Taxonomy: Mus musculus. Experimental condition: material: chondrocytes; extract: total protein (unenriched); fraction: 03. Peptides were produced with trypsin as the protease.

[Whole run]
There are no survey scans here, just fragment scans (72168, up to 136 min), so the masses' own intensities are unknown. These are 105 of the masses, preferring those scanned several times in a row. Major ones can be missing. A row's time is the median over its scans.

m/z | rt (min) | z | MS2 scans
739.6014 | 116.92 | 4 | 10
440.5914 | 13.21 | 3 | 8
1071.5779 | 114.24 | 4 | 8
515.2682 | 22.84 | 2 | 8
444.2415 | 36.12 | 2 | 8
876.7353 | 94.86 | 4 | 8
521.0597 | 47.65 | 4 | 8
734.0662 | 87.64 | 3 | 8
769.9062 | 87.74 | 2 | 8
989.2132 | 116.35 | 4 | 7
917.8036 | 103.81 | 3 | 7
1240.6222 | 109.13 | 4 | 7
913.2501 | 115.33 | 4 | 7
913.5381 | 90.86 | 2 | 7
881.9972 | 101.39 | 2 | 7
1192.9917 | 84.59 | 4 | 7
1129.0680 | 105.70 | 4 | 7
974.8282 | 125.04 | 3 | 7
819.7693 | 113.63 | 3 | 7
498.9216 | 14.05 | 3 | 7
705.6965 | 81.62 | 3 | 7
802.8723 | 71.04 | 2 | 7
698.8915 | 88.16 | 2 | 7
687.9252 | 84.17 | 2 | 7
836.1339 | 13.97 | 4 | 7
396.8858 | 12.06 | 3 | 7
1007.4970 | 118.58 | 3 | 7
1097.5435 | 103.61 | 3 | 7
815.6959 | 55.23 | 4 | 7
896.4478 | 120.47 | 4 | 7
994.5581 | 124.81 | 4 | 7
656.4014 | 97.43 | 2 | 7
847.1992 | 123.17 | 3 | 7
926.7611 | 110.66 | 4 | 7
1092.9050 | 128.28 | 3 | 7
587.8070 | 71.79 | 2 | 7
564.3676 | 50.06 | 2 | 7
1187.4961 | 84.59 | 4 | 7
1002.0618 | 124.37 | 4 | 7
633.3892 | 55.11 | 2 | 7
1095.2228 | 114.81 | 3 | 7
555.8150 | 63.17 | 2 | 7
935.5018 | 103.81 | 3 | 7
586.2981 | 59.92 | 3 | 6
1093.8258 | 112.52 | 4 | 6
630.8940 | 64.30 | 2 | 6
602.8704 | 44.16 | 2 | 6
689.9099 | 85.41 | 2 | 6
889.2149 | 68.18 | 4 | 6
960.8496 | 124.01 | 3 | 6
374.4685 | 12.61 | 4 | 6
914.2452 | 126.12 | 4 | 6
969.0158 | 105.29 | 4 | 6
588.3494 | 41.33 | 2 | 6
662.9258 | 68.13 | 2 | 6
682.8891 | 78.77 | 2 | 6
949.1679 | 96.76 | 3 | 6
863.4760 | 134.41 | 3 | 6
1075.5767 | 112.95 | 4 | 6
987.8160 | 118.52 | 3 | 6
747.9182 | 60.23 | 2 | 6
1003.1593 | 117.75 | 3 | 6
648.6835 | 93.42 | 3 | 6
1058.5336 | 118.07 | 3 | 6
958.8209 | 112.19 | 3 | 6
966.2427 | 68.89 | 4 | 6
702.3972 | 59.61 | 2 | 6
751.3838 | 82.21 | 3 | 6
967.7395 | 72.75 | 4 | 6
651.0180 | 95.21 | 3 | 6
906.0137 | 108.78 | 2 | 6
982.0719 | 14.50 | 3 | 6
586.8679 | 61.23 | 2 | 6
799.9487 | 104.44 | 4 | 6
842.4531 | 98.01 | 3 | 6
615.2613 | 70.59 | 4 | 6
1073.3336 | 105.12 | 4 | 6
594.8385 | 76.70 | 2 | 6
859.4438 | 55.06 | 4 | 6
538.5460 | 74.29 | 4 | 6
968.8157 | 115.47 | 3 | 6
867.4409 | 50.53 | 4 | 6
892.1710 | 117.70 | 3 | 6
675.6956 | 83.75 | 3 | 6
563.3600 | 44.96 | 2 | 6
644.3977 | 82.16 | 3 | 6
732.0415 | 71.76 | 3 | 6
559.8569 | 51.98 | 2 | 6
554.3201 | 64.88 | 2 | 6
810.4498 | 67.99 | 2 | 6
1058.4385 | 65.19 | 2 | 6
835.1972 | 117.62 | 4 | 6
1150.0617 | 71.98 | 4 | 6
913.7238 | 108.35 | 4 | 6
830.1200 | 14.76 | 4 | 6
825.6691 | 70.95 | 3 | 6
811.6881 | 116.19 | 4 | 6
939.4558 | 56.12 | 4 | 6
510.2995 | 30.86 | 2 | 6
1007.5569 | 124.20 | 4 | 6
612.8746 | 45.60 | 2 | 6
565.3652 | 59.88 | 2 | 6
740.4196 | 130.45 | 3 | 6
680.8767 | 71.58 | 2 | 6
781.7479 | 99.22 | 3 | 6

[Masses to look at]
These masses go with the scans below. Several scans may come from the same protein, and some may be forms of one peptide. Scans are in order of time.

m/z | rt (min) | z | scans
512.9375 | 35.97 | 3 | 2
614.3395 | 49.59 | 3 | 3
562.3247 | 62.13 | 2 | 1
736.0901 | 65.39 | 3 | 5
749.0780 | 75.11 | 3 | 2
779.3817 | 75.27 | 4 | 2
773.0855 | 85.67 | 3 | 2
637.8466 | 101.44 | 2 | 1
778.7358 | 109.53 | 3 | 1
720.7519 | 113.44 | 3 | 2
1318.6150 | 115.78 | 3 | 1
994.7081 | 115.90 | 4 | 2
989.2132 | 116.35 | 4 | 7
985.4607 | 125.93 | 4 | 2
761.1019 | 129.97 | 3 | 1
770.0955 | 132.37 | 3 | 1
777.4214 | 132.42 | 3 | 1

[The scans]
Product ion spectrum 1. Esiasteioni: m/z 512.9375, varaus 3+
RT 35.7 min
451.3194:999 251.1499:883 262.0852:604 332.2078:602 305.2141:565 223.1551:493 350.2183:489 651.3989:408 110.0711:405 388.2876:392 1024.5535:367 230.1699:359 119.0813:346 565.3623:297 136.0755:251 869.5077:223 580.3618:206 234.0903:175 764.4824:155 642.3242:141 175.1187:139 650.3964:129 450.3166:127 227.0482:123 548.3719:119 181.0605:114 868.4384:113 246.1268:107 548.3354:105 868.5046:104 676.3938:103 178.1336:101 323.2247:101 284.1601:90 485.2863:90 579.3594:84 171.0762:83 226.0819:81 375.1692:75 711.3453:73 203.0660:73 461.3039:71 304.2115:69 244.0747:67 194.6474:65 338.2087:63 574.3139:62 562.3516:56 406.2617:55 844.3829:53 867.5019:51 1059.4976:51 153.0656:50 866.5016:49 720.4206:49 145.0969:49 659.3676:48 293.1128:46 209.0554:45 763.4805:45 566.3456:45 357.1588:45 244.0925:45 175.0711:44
Peptide call: HLVYESDQNK(+304.21), confident, 99%
Fragment annotation: Imm-H = 110.0711; Imm-Y = 136.0755; internal SD-CO = 175.0711; internal SD = 203.0660; a2 = 223.1551; internal DQ = 244.0925; b2 = 251.1499; internal YE = 293.1128; tag ion = 305.2141; b3-H2O = 332.2078; b3 = 350.2183; y1 = 451.3194; y2-NH3 = 548.3354; y2 = 565.3623; b5 = 642.3242; y3-NH3 = 676.3938; b6-H2O = 711.3453; b7 = 844.3829

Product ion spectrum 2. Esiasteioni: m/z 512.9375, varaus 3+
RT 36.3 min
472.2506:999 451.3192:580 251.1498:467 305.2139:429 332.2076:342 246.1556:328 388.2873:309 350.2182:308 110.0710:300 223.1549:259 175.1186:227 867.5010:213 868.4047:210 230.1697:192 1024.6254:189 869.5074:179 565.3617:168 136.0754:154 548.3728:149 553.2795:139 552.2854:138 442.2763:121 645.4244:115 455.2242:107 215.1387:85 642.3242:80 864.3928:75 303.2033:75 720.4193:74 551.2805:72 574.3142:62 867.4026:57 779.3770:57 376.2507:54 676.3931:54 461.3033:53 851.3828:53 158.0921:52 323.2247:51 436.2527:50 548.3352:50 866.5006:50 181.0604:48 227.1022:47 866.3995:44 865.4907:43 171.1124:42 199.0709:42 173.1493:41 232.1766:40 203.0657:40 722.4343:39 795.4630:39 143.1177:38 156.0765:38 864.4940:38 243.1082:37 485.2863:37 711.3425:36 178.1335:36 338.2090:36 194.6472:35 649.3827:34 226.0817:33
Same precursor as scan 1. Recurring here: that scan's b2, b3, b5, y1 and y2.
Peptide call: HLVYESDQNK(+304.21), confident, 99%
Fragment annotation: Imm-H = 110.0710; Imm-Y = 136.0754; a2 = 223.1549; b2 = 251.1498; tag ion = 305.2139; b3-H2O = 332.2076; b3 = 350.2182; y1 = 451.3192; y2-NH3 = 548.3352; y2 = 565.3617; b5 = 642.3242; y3-NH3 = 676.3931; b6-H2O = 711.3425

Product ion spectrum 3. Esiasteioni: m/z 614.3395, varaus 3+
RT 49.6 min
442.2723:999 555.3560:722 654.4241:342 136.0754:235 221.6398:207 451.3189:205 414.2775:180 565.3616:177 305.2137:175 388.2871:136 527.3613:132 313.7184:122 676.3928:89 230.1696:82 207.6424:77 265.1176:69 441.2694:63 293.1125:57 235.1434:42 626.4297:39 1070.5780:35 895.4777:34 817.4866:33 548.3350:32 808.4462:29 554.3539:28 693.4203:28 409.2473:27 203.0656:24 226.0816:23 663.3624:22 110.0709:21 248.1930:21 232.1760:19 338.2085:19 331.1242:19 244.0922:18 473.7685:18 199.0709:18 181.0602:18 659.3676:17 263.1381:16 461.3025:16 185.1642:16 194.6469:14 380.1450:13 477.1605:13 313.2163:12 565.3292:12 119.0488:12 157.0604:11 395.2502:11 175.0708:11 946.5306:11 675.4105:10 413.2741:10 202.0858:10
Compared with scan 1, this peptide measures about 304.21 Da heavier. The peaks in common include scan 1's y1 and y2. Moved by the same mass: that scan's b2 to 555.3560, b3 to 654.4241, b5 to 946.5306.
Peptide call: (+304.21)-HLVYESDQNK(+304.21), confident, 99%
Fragment annotation: Imm-H = 110.0709; Imm-Y = 136.0754; internal SD-CO = 175.0708; internal SD = 203.0656; b1(2+) = 221.6398; internal VY-CO = 235.1434; internal DQ = 244.0922; internal VY = 263.1381; internal YE-CO = 265.1176; internal YE = 293.1125; tag ion = 305.2137; internal SDQ = 331.1242; internal YES = 380.1450; b4(2+) = 409.2473; a1 = 414.2775; b1 = 442.2723; y1 = 451.3189; b5(2+) = 473.7685; a2 = 527.3613; y2-NH3 = 548.3350; b2 = 555.3560; y2 = 565.3616; a3 = 626.4297; b3 = 654.4241; y3-H2O = 675.4105; y3-NH3 = 676.3928; y3 = 693.4203; y4 = 808.4462; b4 = 817.4866; y5 = 895.4777; b5 = 946.5306

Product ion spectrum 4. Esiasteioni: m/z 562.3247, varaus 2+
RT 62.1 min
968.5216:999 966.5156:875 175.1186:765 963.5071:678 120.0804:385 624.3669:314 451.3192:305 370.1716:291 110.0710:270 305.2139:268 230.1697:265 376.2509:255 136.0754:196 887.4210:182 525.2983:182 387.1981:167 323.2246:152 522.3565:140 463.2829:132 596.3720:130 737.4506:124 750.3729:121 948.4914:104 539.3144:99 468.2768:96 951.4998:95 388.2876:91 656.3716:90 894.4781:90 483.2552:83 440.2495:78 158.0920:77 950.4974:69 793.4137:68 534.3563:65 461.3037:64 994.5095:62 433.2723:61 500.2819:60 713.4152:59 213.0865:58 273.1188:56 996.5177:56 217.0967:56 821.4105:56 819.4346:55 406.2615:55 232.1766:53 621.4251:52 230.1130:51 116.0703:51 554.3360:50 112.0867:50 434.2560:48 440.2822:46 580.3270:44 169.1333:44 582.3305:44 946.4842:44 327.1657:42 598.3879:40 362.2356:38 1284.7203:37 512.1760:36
Peptide call: (+304.21)-YGVLPDR, probable, 95%
Fragment annotation: Imm-R-NH3 = 112.0867; Imm-Y = 136.0754; y1-NH3 = 158.0920; y1 = 175.1186; y2-NH3 = 273.1188; tag ion = 305.2139; y3-NH3 = 370.1716; y3 = 387.1981; a1 = 440.2822; b1 = 468.2768; y4-NH3 = 483.2552; y4 = 500.2819; b2 = 525.2983; a3 = 596.3720; b3 = 624.3669; y6 = 656.3716; b4 = 737.4506

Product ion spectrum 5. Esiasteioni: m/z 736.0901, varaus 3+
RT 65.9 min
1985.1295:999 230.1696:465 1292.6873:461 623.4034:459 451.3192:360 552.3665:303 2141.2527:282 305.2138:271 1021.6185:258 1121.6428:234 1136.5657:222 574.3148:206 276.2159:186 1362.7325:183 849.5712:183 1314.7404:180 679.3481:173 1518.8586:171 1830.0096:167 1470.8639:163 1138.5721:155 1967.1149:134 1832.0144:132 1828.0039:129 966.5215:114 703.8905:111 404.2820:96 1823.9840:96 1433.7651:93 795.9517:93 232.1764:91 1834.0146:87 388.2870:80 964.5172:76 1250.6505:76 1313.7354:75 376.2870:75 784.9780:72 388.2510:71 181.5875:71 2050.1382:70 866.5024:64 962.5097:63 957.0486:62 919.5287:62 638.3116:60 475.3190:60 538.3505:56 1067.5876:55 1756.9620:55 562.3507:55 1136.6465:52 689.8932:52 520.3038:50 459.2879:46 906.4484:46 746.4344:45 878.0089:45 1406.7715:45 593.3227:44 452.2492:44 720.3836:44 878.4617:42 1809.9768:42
Peptide call: (+304.21)-M(+15.99)ADK(+304.21)DGDLIATK(+304.21), confident, 99%
Fragment annotation: tag ion = 305.2138; y1 = 451.3192; b1 = 452.2492; b2-CH4SO = 459.2879; y2 = 552.3665; b3-CH4SO = 574.3148; b5(2+) = 593.3227; y3 = 623.4034; b3 = 638.3116; b7(2+) = 679.3481; internal DK(+304.21)DG = 720.3836; y9(2+) = 784.9780; y5 = 849.5712; y11(2+) = 878.0089; y7 = 1021.6185; b5-CH4SO = 1121.6428; y8 = 1136.6465; b8-CH4SO = 1406.7715

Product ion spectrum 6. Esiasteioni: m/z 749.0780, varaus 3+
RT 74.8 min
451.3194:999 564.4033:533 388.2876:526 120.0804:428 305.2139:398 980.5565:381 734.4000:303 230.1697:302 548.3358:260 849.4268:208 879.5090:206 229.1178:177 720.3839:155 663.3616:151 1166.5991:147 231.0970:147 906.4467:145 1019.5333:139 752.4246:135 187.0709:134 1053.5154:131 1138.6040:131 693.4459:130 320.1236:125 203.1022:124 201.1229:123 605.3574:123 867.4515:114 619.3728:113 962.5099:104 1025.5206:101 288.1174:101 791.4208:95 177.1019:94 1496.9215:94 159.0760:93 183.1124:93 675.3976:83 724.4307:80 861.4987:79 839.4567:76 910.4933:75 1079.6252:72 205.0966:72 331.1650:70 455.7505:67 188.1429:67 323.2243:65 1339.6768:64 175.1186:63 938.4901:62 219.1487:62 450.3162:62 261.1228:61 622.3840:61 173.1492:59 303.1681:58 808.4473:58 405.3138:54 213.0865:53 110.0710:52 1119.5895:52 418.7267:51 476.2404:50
Peptide call: IDADK(+304.21)DGFVTEGELK(+304.21), confident, 99%
Fragment annotation: Imm-F = 120.0804; a2 = 201.1229; b2 = 229.1178; internal TEG = 288.1174; tag ion = 305.2139; internal DGF = 320.1236; y1 = 451.3194; y2 = 564.4033; internal K(+304.21)DG = 605.3574; internal ADK(+304.21) = 619.3728; internal DK(+304.21)D = 663.3616; y3 = 693.4459; internal DK(+304.21)DG = 720.3839; internal DADK(+304.21) = 734.4000; internal K(+304.21)DGF = 752.4246; y5-H2O = 861.4987; y5 = 879.5090; b6 = 962.5099; y6 = 980.5565; b7 = 1019.5333; y7 = 1079.6252; a8 = 1138.6040; b8 = 1166.5991

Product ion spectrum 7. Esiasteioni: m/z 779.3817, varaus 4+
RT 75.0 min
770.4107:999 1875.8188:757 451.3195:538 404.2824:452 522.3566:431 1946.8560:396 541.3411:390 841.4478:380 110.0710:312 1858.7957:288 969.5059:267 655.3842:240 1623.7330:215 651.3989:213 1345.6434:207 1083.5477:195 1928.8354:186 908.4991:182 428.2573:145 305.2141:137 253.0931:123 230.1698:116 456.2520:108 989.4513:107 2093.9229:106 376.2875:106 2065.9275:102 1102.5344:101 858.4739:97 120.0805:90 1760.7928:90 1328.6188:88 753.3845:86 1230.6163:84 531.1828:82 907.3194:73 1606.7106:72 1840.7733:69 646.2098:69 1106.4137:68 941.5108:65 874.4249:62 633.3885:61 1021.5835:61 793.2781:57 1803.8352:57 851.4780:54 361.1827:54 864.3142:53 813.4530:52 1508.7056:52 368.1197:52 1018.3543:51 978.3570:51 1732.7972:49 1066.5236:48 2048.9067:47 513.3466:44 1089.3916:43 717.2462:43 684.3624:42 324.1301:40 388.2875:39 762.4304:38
Peptide call: (+304.21)-VHNDAQNFDYDHDAFLGAEEAK(+304.21), confident, 99%
Fragment annotation: Imm-H = 110.0710; Imm-F = 120.0805; internal DH = 253.0931; tag ion = 305.2141; internal HDA = 324.1301; internal DHD = 368.1197; a1 = 376.2875; b1 = 404.2824; y1 = 451.3195; a2 = 513.3466; y2 = 522.3566; internal DYDH = 531.1828; b2 = 541.3411; y3-H2O = 633.3885; y3 = 651.3989; b3 = 655.3842; b4-NH3 = 753.3845; y4-H2O = 762.4304; b4 = 770.4107; a5 = 813.4530; b5 = 841.4478; y5 = 851.4780; y6 = 908.4991; a6 = 941.5108; b6 = 969.5059; y7 = 1021.5835; b7-NH3 = 1066.5236; b7 = 1083.5477; b8 = 1230.6163; b9-NH3 = 1328.6188; b9 = 1345.6434; b10 = 1508.7056; b11-NH3 = 1606.7106; b11 = 1623.7330; a12 = 1732.7972; b12 = 1760.7928; b13-NH3 = 1858.7957; b13 = 1875.8188; b14-H2O = 1928.8354; b14 = 1946.8560; a15 = 2065.9275; b15 = 2093.9229

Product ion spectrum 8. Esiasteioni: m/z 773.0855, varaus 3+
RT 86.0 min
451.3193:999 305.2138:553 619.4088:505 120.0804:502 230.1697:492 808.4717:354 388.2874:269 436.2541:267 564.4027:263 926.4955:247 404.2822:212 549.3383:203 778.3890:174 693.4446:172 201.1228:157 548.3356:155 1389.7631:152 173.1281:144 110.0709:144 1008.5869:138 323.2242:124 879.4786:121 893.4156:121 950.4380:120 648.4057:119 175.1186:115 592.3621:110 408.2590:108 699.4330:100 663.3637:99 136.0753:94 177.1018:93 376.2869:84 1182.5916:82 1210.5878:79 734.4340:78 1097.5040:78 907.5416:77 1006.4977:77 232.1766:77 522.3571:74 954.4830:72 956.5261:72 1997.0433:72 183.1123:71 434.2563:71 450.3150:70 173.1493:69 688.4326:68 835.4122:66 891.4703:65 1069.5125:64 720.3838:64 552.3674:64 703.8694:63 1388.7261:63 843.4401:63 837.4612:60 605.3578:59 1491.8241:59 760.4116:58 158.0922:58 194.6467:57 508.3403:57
Peptide call: IDDDK(+304.21)DGFVTVDELK(+304.21), confident, 99%
Fragment annotation: Imm-F = 120.0804; a2 = 201.1228; tag ion = 305.2138; y1 = 451.3193; y2 = 564.4027; internal K(+304.21)DG = 605.3578; internal DDK(+304.21) = 663.3637; y3 = 693.4446; internal DK(+304.21)DG = 720.3838; internal DDDK(+304.21) = 778.3890; y4 = 808.4717; b5 = 891.4703; y5 = 907.5416; b6 = 1006.4977; y6 = 1008.5869; a8 = 1182.5916; b8 = 1210.5878

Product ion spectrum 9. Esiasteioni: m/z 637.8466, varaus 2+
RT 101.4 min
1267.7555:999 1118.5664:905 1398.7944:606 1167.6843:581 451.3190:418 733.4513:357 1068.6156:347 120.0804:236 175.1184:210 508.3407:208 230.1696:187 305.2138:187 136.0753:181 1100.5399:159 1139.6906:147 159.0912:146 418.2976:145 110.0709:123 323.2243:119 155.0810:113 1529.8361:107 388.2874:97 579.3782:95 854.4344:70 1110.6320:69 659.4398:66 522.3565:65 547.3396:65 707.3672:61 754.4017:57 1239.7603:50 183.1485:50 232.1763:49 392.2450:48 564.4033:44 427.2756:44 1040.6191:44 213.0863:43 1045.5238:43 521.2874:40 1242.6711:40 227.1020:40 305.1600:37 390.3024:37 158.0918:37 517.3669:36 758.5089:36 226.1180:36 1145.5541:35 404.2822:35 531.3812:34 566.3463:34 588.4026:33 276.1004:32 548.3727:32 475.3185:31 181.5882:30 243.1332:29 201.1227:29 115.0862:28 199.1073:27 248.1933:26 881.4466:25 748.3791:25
Peptide call: (+304.21)-SEWFVFR, probable, 90%
Fragment annotation: Imm-F = 120.0804; y1-NH3 = 158.0918; Imm-W = 159.0912; y1 = 175.1184; y2-NH3 = 305.1600; tag ion = 305.2138; b1 = 392.2450; b2 = 521.2874; b3 = 707.3672; y5 = 754.4017; b4 = 854.4344

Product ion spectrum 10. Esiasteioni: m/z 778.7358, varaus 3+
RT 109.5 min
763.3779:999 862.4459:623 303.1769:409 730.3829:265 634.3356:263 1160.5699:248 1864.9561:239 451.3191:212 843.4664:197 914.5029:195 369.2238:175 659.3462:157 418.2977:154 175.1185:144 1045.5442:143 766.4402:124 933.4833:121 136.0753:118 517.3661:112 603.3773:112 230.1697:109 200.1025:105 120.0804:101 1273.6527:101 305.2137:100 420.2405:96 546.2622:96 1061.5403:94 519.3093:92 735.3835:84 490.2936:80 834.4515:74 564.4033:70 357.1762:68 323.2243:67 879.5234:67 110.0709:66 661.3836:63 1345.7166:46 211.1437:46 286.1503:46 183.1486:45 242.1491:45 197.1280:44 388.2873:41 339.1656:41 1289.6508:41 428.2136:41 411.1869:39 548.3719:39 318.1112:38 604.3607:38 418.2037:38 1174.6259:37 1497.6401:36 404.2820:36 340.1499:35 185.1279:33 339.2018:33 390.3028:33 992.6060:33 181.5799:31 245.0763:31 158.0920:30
Peptide call: (+304.21)-DVDEVAQLDMALALQDQR, confident, 99%
Fragment annotation: y1-NH3 = 158.0920; y1 = 175.1185; internal AL = 185.1279; internal AQ = 200.1025; internal QL = 242.1491; internal DE = 245.0763; y2-NH3 = 286.1503; y2 = 303.1769; tag ion = 305.2137; internal DMA = 318.1112; internal QLD = 357.1762; y3 = 418.2037; b1 = 420.2405; internal EVAQ = 428.2136; b2 = 519.3093; y4 = 546.2622; b3 = 634.3356; y5 = 659.3462; y6 = 730.3829; a4 = 735.3835; b4 = 763.3779; a5 = 834.4515; y7 = 843.4664; b5 = 862.4459; y8 = 914.5029; b6 = 933.4833; y9 = 1045.5442; b7 = 1061.5403; y10 = 1160.5699; b8 = 1174.6259; y11 = 1273.6527; b9 = 1289.6508

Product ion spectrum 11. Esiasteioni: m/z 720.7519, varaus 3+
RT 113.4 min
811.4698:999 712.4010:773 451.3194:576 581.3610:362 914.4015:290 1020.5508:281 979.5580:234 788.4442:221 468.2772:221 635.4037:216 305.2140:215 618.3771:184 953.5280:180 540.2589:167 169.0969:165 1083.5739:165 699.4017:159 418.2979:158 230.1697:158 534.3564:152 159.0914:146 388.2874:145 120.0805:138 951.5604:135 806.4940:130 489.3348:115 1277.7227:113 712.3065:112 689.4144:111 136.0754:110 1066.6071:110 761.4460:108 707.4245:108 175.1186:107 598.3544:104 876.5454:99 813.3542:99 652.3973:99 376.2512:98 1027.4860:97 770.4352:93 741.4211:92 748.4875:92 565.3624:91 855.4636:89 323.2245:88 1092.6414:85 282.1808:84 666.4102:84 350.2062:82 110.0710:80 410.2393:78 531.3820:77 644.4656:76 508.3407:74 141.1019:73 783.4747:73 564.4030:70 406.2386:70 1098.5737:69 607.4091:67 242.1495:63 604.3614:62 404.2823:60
Peptide call: (+304.21)-YLMVPALQGALTM(+15.99)K(+304.21), confident, 99%
Fragment annotation: Imm-Y = 136.0754; internal GAL = 242.1495; internal PAL = 282.1808; tag ion = 305.2140; y3(2+) = 350.2062; internal PALQ = 410.2393; y1 = 451.3194; b1 = 468.2772; y2-CH4SO = 534.3564; b2 = 581.3610; y2 = 598.3544; y3-CH4SO = 635.4037; y3 = 699.4017; b3 = 712.4010; y4-CH4SO = 748.4875; a4 = 783.4747; b4 = 811.4698; y6-CH4SO = 876.5454; a6 = 951.5604; b6 = 979.5580; b7 = 1092.6414; b9 = 1277.7227
Probable second peptide in the scan: (+304.21)-ALETSVDLITTGDFMSR (3+), giving y1 = 175.1186; b2 = 489.3348; y4 = 540.2589; b3 = 618.3771; y6 = 712.3065; y7 = 813.3542; y8 = 914.4015; b7 = 1020.5508; y9 = 1027.4860

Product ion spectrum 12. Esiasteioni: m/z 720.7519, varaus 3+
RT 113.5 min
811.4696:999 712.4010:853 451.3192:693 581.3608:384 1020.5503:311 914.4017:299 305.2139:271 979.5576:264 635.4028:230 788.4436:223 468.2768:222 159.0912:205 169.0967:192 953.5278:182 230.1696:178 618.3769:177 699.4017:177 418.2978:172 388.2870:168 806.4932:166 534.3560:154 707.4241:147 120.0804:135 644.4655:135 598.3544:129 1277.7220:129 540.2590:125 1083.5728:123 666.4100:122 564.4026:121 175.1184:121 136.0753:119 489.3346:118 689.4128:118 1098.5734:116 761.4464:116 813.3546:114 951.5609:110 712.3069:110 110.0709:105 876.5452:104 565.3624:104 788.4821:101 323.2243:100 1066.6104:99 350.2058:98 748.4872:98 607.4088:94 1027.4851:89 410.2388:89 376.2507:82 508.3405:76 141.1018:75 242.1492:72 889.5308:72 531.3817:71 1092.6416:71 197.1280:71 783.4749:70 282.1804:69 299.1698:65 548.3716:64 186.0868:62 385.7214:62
Same precursor as scan 11 and at about the same time. Shared peaks include scan 11's b4, b6, b7, b9, y1, y2, y3 and y3(2+).
Peptide call: (+304.21)-YLMVPALQGALTM(+15.99)K(+304.21), confident, 99%
Fragment annotation: Imm-Y = 136.0753; internal GAL = 242.1492; internal PAL = 282.1804; internal LQG = 299.1698; tag ion = 305.2139; y3(2+) = 350.2058; internal PALQ = 410.2388; y1 = 451.3192; b1 = 468.2768; y2-CH4SO = 534.3560; b2 = 581.3608; y2 = 598.3544; y3-CH4SO = 635.4028; y3 = 699.4017; b3 = 712.4010; y4-CH4SO = 748.4872; a4 = 783.4749; b4 = 811.4696; y6-CH4SO = 876.5452; a6 = 951.5609; b6 = 979.5576; b7 = 1092.6416; b9 = 1277.7220
Probable second peptide in the scan: (+304.21)-ALETSVDLITTGDFMSR (3+), giving y1 = 175.1184; b2 = 489.3346; y4 = 540.2590; b3 = 618.3769; y6 = 712.3069; y7 = 813.3546; y8 = 914.4017; b7 = 1020.5503; y9 = 1027.4851

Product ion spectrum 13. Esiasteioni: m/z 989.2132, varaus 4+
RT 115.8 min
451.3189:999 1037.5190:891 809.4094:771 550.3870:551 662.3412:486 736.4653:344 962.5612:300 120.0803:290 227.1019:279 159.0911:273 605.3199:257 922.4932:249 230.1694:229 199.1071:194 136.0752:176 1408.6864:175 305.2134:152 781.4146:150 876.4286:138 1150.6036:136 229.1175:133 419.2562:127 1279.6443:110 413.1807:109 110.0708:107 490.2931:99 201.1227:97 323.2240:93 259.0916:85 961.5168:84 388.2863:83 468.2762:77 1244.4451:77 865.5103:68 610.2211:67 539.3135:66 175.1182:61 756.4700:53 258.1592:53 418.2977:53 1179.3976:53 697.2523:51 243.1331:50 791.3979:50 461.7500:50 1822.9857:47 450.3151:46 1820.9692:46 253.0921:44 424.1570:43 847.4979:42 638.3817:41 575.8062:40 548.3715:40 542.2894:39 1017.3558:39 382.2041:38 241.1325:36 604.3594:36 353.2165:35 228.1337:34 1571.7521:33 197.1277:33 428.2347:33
Peptide call: (+304.21)-NADGFIDLEEYIGDM(+15.99)YSHDGNADEPEWVK(+304.21), confident, 99%
Fragment annotation: Imm-H = 110.0708; Imm-F = 120.0803; Imm-Y = 136.0752; Imm-W = 159.0911; internal EP-CO = 199.1071; internal ID-CO = 201.1227; internal EP = 227.1019; internal ID = 229.1175; internal LE = 243.1331; internal HD = 253.0921; internal EE = 259.0916; tag ion = 305.2134; internal PEW = 413.1807; b1 = 419.2562; internal HDGN = 424.1570; y1 = 451.3189; b2 = 490.2931; y2 = 550.3870; b3 = 605.3199; b4 = 662.3412; y3 = 736.4653; a5 = 781.4146; b5-H2O = 791.3979; b5 = 809.4094; y4-H2O = 847.4979; y4 = 865.5103; b6 = 922.4932; y5 = 962.5612; b7 = 1037.5190; b8 = 1150.6036; b9 = 1279.6443; b10 = 1408.6864; b11 = 1571.7521

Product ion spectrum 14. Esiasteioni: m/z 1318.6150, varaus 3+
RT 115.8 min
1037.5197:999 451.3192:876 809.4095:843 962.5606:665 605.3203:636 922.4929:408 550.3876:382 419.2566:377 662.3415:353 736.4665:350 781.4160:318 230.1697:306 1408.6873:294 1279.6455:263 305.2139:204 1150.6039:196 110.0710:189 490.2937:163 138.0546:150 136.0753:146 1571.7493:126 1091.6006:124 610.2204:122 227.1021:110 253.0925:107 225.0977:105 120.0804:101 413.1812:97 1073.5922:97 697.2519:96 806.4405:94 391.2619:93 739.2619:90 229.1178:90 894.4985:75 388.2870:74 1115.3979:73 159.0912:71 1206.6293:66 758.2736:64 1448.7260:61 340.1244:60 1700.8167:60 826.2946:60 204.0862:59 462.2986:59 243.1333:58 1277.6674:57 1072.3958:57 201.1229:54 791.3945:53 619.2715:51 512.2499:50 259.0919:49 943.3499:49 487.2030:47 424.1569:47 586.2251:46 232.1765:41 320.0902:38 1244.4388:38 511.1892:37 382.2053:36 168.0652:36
The same neutral mass as scan 13, in a different charge state and at about the same time. The peaks in common include scan 13's b8, b9, b10, b11, y1, y2, y3 and y5.
Peptide call: (+304.21)-NADGFIDLEEYIGDM(+15.99)YSHDGNADEPEWVK(+304.21), confident, 99%
Fragment annotation: Imm-H = 110.0710; Imm-F = 120.0804; Imm-Y = 136.0753; Imm-W = 159.0912; internal ID-CO = 201.1229; internal SH = 225.0977; internal EP = 227.1021; internal ID = 229.1178; internal LE = 243.1333; internal HD = 253.0925; internal EE = 259.0919; tag ion = 305.2139; internal GDM(+15.99) = 320.0902; internal SHD = 340.1244; a1 = 391.2619; internal PEW = 413.1812; b1 = 419.2566; internal HDGN = 424.1569; y1 = 451.3192; a2 = 462.2986; internal DLEE = 487.2030; b2 = 490.2937; internal PEWV = 512.2499; y2 = 550.3876; b3 = 605.3203; b4 = 662.3415; y3 = 736.4665; a5 = 781.4160; b5-H2O = 791.3945; b5 = 809.4095; a6 = 894.4985; b6 = 922.4929; y5 = 962.5606; b7 = 1037.5197; y6-H2O = 1073.5922; y6 = 1091.6006; b8 = 1150.6039; y7 = 1206.6293; y8 = 1277.6674; b9 = 1279.6455; b10 = 1408.6873; y10 = 1448.7260; b11 = 1571.7493; y12 = 1700.8167

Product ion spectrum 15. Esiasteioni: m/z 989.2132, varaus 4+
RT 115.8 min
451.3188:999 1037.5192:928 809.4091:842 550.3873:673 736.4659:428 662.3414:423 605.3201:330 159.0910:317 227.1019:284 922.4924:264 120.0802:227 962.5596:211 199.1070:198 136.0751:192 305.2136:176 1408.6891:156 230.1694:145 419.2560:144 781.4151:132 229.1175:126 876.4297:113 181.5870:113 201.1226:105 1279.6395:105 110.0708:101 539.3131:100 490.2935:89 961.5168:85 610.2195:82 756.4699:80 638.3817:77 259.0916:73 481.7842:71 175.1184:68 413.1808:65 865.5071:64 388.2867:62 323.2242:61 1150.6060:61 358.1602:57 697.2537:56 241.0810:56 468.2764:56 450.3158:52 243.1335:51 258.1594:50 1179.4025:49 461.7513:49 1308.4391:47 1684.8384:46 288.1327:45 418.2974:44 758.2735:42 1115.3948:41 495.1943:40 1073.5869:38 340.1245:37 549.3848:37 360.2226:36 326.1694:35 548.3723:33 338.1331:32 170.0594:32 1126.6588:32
The same precursor as scan 13 and at about the same time. The peaks in common include that scan's b8, b9, b10, y1, y2, y3, y4 and y5.
Peptide call: (+304.21)-NADGFIDLEEYIGDM(+15.99)YSHDGNADEPEWVK(+304.21), confident, 99%
Fragment annotation: Imm-H = 110.0708; Imm-F = 120.0802; Imm-Y = 136.0751; Imm-W = 159.0910; internal EP-CO = 199.1070; internal ID-CO = 201.1226; internal EP = 227.1019; internal ID = 229.1175; internal EE-H2O = 241.0810; internal LE = 243.1335; internal EE = 259.0916; tag ion = 305.2136; internal SHD = 340.1245; internal DLE = 358.1602; y3-NH3(2+) = 360.2226; internal PEW = 413.1808; b1 = 419.2560; y1 = 451.3188; y5(2+) = 481.7842; b2 = 490.2935; y2 = 550.3873; b3 = 605.3201; b4 = 662.3414; y3 = 736.4659; a5 = 781.4151; b5 = 809.4091; y4 = 865.5071; b6 = 922.4924; y5 = 962.5596; b7 = 1037.5192; y6-H2O = 1073.5869; b8 = 1150.6060; b9 = 1279.6395; b10 = 1408.6891; b12 = 1684.8384

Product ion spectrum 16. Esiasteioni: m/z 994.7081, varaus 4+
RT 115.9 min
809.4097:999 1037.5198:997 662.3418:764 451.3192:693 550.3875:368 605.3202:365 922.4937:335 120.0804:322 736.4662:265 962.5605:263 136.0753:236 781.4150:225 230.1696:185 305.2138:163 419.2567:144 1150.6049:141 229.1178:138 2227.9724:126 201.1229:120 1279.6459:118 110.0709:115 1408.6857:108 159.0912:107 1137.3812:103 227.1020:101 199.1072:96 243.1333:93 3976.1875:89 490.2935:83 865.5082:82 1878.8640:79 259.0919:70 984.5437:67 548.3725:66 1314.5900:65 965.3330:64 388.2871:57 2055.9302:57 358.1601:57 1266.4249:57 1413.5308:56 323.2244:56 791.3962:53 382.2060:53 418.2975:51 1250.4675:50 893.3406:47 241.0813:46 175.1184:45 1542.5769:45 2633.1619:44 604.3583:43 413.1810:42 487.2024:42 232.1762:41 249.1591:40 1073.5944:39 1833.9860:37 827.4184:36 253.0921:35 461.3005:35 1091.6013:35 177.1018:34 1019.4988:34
Relative to scan 13, the neutral mass is about 21.98 Da heavier. Shared peaks include scan 13's b8, b9, b10, y1, y2, y3, y4 and y5.
Peptide call: (+304.21)-NADGFIDLEEYIGDM(+15.99)YSHDGNADEPEWVK(+304.21) and a sodium ion in place of a proton (+21.982 Da), position not fixed by the fragments, likely, 65% / (+304.21)-NADGFIDLEEYIGDMYSH(+15.99)DGNADEPEWVK(+304.21) + a sodium ion in place of a proton (+21.982 Da) (site open), unlikely, 25%
Fragment annotation for the leading candidate: Imm-H = 110.0709; Imm-F = 120.0804; Imm-Y = 136.0753; Imm-W = 159.0912; internal EP-CO = 199.1072; internal ID-CO = 201.1229; internal EP = 227.1020; internal ID = 229.1178; internal EE-H2O = 241.0813; internal LE = 243.1333; internal HD = 253.0921; internal EE = 259.0919; tag ion = 305.2138; internal DLE = 358.1601; internal PEW = 413.1810; b1 = 419.2567; y1 = 451.3192; internal DLEE = 487.2024; b2 = 490.2935; y2 = 550.3875; b3 = 605.3202; b4 = 662.3418; y3 = 736.4662; a5 = 781.4150; b5-H2O = 791.3962; b5 = 809.4097; y4 = 865.5082; b6 = 922.4937; y5 = 962.5605; b7 = 1037.5198; y6-H2O = 1073.5944; y6 = 1091.6013; b8 = 1150.6049; b9 = 1279.6459; b10 = 1408.6857; y15-CH4SO = 2055.9302; y17-CH4SO = 2227.9724; y20-CH4SO = 2633.1619

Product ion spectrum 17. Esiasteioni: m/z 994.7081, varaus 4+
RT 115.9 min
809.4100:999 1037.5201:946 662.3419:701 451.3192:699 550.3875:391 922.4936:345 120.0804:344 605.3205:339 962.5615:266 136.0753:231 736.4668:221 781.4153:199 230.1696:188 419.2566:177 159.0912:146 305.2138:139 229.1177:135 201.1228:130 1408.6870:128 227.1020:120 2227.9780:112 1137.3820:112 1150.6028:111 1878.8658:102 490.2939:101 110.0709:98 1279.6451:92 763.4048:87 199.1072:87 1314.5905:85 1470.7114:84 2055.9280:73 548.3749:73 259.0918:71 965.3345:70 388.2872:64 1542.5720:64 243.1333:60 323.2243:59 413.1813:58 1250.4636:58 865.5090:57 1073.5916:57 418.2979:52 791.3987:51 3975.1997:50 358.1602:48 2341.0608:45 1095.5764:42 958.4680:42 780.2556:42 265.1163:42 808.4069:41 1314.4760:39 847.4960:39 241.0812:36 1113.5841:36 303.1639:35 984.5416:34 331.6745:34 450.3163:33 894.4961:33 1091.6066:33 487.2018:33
Compared with scan 13, this peptide measures about 21.98 Da heavier. The peaks in common include scan 13's b8, b9, b10, y1, y2, y3, y4 and y5.
Peptide call: (+304.21)-NADGFIDLEEYIGDM(+15.99)YSHDGNADEPEWVK(+304.21) with a sodium ion in place of a proton (+21.982 Da) (unlocalised), likely, 65% / (+304.21)-NADGFIDLEEYIGDMYSH(+15.99)DGNADEPEWVK(+304.21), carrying a sodium ion in place of a proton (+21.982 Da) at an undetermined site, unlikely, 25%
Fragment annotation for the leading candidate: Imm-H = 110.0709; Imm-F = 120.0804; Imm-Y = 136.0753; Imm-W = 159.0912; internal PE-CO = 199.1072; internal ID-CO = 201.1228; internal PE = 227.1020; internal ID = 229.1177; internal EE-H2O = 241.0812; internal LE = 243.1333; internal EE = 259.0918; tag ion = 305.2138; internal DLE = 358.1602; internal PEW = 413.1813; b1 = 419.2566; y1 = 451.3192; internal DLEE = 487.2018; b2 = 490.2939; y2 = 550.3875; b3 = 605.3205; b4 = 662.3419; y3 = 736.4668; a5 = 781.4153; b5-H2O = 791.3987; b5 = 809.4100; y4-H2O = 847.4960; y4 = 865.5090; a6 = 894.4961; b6 = 922.4936; y5 = 962.5615; b7 = 1037.5201; y6-H2O = 1095.5764; y6 = 1113.5841; b8 = 1150.6028; b9 = 1279.6451; b10 = 1408.6870; y10 = 1470.7114; y15-CH4SO = 2055.9280; y17-CH4SO = 2227.9780; y18-CH4SO = 2341.0608

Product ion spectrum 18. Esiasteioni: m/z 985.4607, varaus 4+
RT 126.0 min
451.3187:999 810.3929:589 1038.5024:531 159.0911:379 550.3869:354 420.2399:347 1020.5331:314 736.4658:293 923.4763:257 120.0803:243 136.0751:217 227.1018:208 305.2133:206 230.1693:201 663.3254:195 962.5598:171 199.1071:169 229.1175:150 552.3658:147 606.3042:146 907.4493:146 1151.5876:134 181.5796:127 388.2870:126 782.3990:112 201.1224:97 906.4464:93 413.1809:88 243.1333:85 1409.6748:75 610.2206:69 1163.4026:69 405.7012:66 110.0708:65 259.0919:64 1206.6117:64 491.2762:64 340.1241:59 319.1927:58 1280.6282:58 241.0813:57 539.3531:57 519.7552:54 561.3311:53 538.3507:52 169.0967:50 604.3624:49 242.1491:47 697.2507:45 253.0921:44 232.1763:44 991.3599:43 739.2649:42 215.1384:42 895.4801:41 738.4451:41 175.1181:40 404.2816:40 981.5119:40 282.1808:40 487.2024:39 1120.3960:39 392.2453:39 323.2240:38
Relative to scan 14, the neutral mass is about 15.01 Da lighter. Shared peaks include that scan's y1, y2, y3 and y5.
Peptide call: (+304.21)-N(+0.98)ADGFIDLEEYIGDMYSHDGNADEPEWVK(+304.21), confident, 99%
Fragment annotation: Imm-H = 110.0708; Imm-F = 120.0803; Imm-Y = 136.0751; Imm-W = 159.0911; internal EP-CO = 199.1071; internal ID-CO = 201.1224; internal LE-CO = 215.1384; internal EP = 227.1018; internal ID = 229.1175; internal EE-H2O = 241.0813; internal LE = 243.1333; internal HD = 253.0921; internal EE = 259.0919; tag ion = 305.2133; internal SHD = 340.1241; a1 = 392.2453; internal PEW = 413.1809; b1 = 420.2399; y1 = 451.3187; internal DLEE = 487.2024; b2 = 491.2762; y2 = 550.3869; b3 = 606.3042; b4 = 663.3254; y3 = 736.4658; a5 = 782.3990; b5 = 810.3929; a6 = 895.4801; b6-NH3 = 906.4464; b6 = 923.4763; y5 = 962.5598; b7 = 1038.5024; b8 = 1151.5876; b9 = 1280.6282; b10 = 1409.6748

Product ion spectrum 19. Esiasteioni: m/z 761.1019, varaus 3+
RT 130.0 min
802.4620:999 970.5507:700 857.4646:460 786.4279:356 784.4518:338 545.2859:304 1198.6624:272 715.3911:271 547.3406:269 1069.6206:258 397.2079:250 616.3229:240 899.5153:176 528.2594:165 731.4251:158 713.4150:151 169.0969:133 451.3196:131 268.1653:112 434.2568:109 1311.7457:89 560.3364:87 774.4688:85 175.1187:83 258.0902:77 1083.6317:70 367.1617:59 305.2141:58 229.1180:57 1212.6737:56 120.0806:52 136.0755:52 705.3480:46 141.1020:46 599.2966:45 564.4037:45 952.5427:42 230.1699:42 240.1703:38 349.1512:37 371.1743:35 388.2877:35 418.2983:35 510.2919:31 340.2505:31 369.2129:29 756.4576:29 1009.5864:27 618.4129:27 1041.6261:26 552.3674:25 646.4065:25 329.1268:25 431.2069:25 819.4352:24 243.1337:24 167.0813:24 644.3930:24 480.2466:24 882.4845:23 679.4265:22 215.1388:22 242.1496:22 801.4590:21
Peptide call: (+304.21)-ELPSAPAVELLAAVAPC(+57.02)LR, confident, 99%
Fragment annotation: internal AP-CO = 141.1020; internal AP = 169.0969; y1 = 175.1187; internal EL-CO = 215.1388; internal VE = 229.1180; internal AAV = 242.1496; internal EL = 243.1337; internal PC(+57.02) = 258.0902; internal PAV = 268.1653; tag ion = 305.2141; internal APC(+57.02) = 329.1268; internal LPSA = 369.2129; internal PC(+57.02)L = 371.1743; internal PAVE = 397.2079; y3-NH3 = 431.2069; b1 = 434.2568; internal PAVEL = 510.2919; y4-NH3 = 528.2594; y4 = 545.2859; b2 = 547.3406; y5-NH3 = 599.2966; y5 = 616.3229; b3 = 644.3930; b4-H2O = 713.4150; y6 = 715.3911; b4 = 731.4251; a5 = 774.4688; b5-H2O = 784.4518; y7 = 786.4279; b5 = 802.4620; y8 = 857.4646; b6 = 899.5153; b7-H2O = 952.5427; b7 = 970.5507; a8 = 1041.6261; b8 = 1069.6206; y10 = 1083.6317; b9 = 1198.6624; y11 = 1212.6737; b10 = 1311.7457

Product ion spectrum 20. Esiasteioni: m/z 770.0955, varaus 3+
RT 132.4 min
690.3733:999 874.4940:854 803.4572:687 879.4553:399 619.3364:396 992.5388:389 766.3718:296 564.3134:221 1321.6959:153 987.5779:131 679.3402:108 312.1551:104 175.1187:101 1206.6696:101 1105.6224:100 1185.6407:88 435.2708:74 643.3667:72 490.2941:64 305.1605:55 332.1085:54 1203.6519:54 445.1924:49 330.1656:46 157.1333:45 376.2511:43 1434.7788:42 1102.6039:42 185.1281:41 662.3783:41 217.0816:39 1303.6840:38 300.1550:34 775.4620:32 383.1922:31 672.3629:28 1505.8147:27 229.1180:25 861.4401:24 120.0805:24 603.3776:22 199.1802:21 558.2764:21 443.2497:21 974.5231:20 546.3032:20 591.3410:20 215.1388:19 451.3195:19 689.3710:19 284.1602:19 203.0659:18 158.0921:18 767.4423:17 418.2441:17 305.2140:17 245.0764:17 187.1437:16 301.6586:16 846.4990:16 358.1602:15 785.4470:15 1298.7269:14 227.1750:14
Peptide call: (+304.21)-ANEALAIDTLLISDELFR, confident, 99%
Fragment annotation: Imm-F = 120.0805; internal AL-CO = 157.1333; y1-NH3 = 158.0921; y1 = 175.1187; internal AL = 185.1281; internal TL-CO = 187.1437; internal LL-CO = 199.1802; internal SD = 203.0659; internal TL = 215.1388; internal DT = 217.0816; internal LL = 227.1750; internal ID = 229.1180; internal DE = 245.0764; internal AID = 300.1550; y2-NH3 = 305.1605; tag ion = 305.2140; internal IDT-H2O = 312.1551; internal IDT = 330.1656; internal SDE = 332.1085; internal DEL = 358.1602; b1 = 376.2511; y3-NH3 = 418.2441; y3 = 435.2708; internal IDTL = 443.2497; internal ISDE = 445.1924; b2 = 490.2941; y4-H2O = 546.3032; y4 = 564.3134; a3 = 591.3410; b3 = 619.3364; a4 = 662.3783; b4-H2O = 672.3629; y5 = 679.3402; b4 = 690.3733; y6 = 766.3718; a5 = 775.4620; b5-H2O = 785.4470; b5 = 803.4572; a6 = 846.4990; y7-H2O = 861.4401; b6 = 874.4940; y7 = 879.4553; y8-H2O = 974.5231; b7 = 987.5779; y8 = 992.5388; b8 = 1102.6039; y9 = 1105.6224; b9-H2O = 1185.6407; b9 = 1203.6519; y10 = 1206.6696; b10-H2O = 1298.7269; y11-H2O = 1303.6840; y11 = 1321.6959; y12 = 1434.7788; y13 = 1505.8147

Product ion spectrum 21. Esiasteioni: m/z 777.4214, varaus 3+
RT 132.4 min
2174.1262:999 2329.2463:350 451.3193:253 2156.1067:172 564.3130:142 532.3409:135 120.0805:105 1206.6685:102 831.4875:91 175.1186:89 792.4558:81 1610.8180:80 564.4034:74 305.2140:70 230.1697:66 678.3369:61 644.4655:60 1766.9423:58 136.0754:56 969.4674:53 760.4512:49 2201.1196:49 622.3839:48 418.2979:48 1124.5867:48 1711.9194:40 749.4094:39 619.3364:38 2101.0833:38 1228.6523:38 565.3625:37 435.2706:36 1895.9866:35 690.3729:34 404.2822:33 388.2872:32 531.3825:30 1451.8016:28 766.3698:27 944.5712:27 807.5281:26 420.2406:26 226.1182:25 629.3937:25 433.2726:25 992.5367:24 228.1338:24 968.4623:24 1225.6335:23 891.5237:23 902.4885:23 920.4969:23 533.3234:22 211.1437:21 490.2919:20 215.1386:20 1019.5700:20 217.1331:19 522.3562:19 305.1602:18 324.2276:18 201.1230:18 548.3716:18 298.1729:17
Relative to scan 20, the neutral mass is about 21.98 Da heavier. Recurring here: scan 20's b3, b4, y1, y3, y4, y6, y8 and y10. Shifted by that mass: scan 20's b8 to 1124.5867, b9 to 1225.6335.
Peptide call: (+304.21)-ANEALAIDTLLISDELFR plus a sodium ion in place of a proton (+21.982 Da), site not determined, probable, 90%
Fragment annotation: Imm-F = 120.0805; y1 = 175.1186; y2-NH3 = 305.1602; tag ion = 305.2140; y3 = 435.2706; b2 = 490.2919; y4 = 564.3130; b3 = 619.3364; b4 = 690.3729; y6 = 766.3698; y8 = 992.5367; b8 = 1124.5867; y10 = 1206.6685; b9 = 1225.6335; b11 = 1451.8016; y15 = 1711.9194; b14 = 1766.9423; b15 = 1895.9866

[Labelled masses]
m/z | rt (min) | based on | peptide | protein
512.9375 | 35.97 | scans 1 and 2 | HLVYESDQNK(+304.21) | Calu
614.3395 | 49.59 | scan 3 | (+304.21)-HLVYESDQNK(+304.21) | Calu
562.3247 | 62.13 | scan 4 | (+304.21)-YGVLPDR | Igbp1
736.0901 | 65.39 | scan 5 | (+304.21)-M(+15.99)ADK(+304.21)DGDLIATK(+304.21) | Calu
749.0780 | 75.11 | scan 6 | IDADK(+304.21)DGFVTEGELK(+304.21) | a variant or close relative of Calu
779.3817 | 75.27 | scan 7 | (+304.21)-VHNDAQNFDYDHDAFLGAEEAK(+304.21) | Calu
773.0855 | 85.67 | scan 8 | IDDDK(+304.21)DGFVTVDELK(+304.21) | Calu
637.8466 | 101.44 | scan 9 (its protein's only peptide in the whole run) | (+304.21)-SEWFVFR | Sgk3 (rests on one peptide)
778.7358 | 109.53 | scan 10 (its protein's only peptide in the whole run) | (+304.21)-DVDEVAQLDMALALQDQR | Fbxo30 (rests on one peptide)
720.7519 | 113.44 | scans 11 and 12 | (+304.21)-YLMVPALQGALTM(+15.99)K(+304.21) | Igbp1
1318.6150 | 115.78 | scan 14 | (+304.21)-NADGFIDLEEYIGDM(+15.99)YSHDGNADEPEWVK(+304.21) | Calu
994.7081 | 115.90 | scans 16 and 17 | (+304.21)-NADGFIDLEEYIGDM(+15.99)YSHDGNADEPEWVK(+304.21), carrying a sodium ion in place of a proton (+21.982 Da) at an undetermined site (site uncertain) | Calu
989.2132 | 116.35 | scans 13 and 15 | (+304.21)-NADGFIDLEEYIGDM(+15.99)YSHDGNADEPEWVK(+304.21) | Calu
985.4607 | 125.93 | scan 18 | (+304.21)-N(+0.98)ADGFIDLEEYIGDMYSHDGNADEPEWVK(+304.21) | Calu
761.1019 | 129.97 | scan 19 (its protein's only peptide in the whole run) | (+304.21)-ELPSAPAVELLAAVAPC(+57.02)LR | Tarbp1 (rests on one peptide)
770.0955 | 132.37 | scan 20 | (+304.21)-ANEALAIDTLLISDELFR | Pelo
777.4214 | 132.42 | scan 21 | (+304.21)-ANEALAIDTLLISDELFR with a sodium ion in place of a proton (+21.982 Da); the site is not settled | Pelo

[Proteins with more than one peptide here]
- Scans 1, 2, 3, 5, 6, 7, 8, 13, 14, 15, 16, 17 and 18: 6 peptides of Calumenin (Calu, O35887) or of its close relatives.
- Scans 4, 11 and 12: 2 peptides of Immunoglobulin-binding protein 1 (Igbp1, Q61249). These scans cover residues 79-92 and 278-284 of its 340 residues.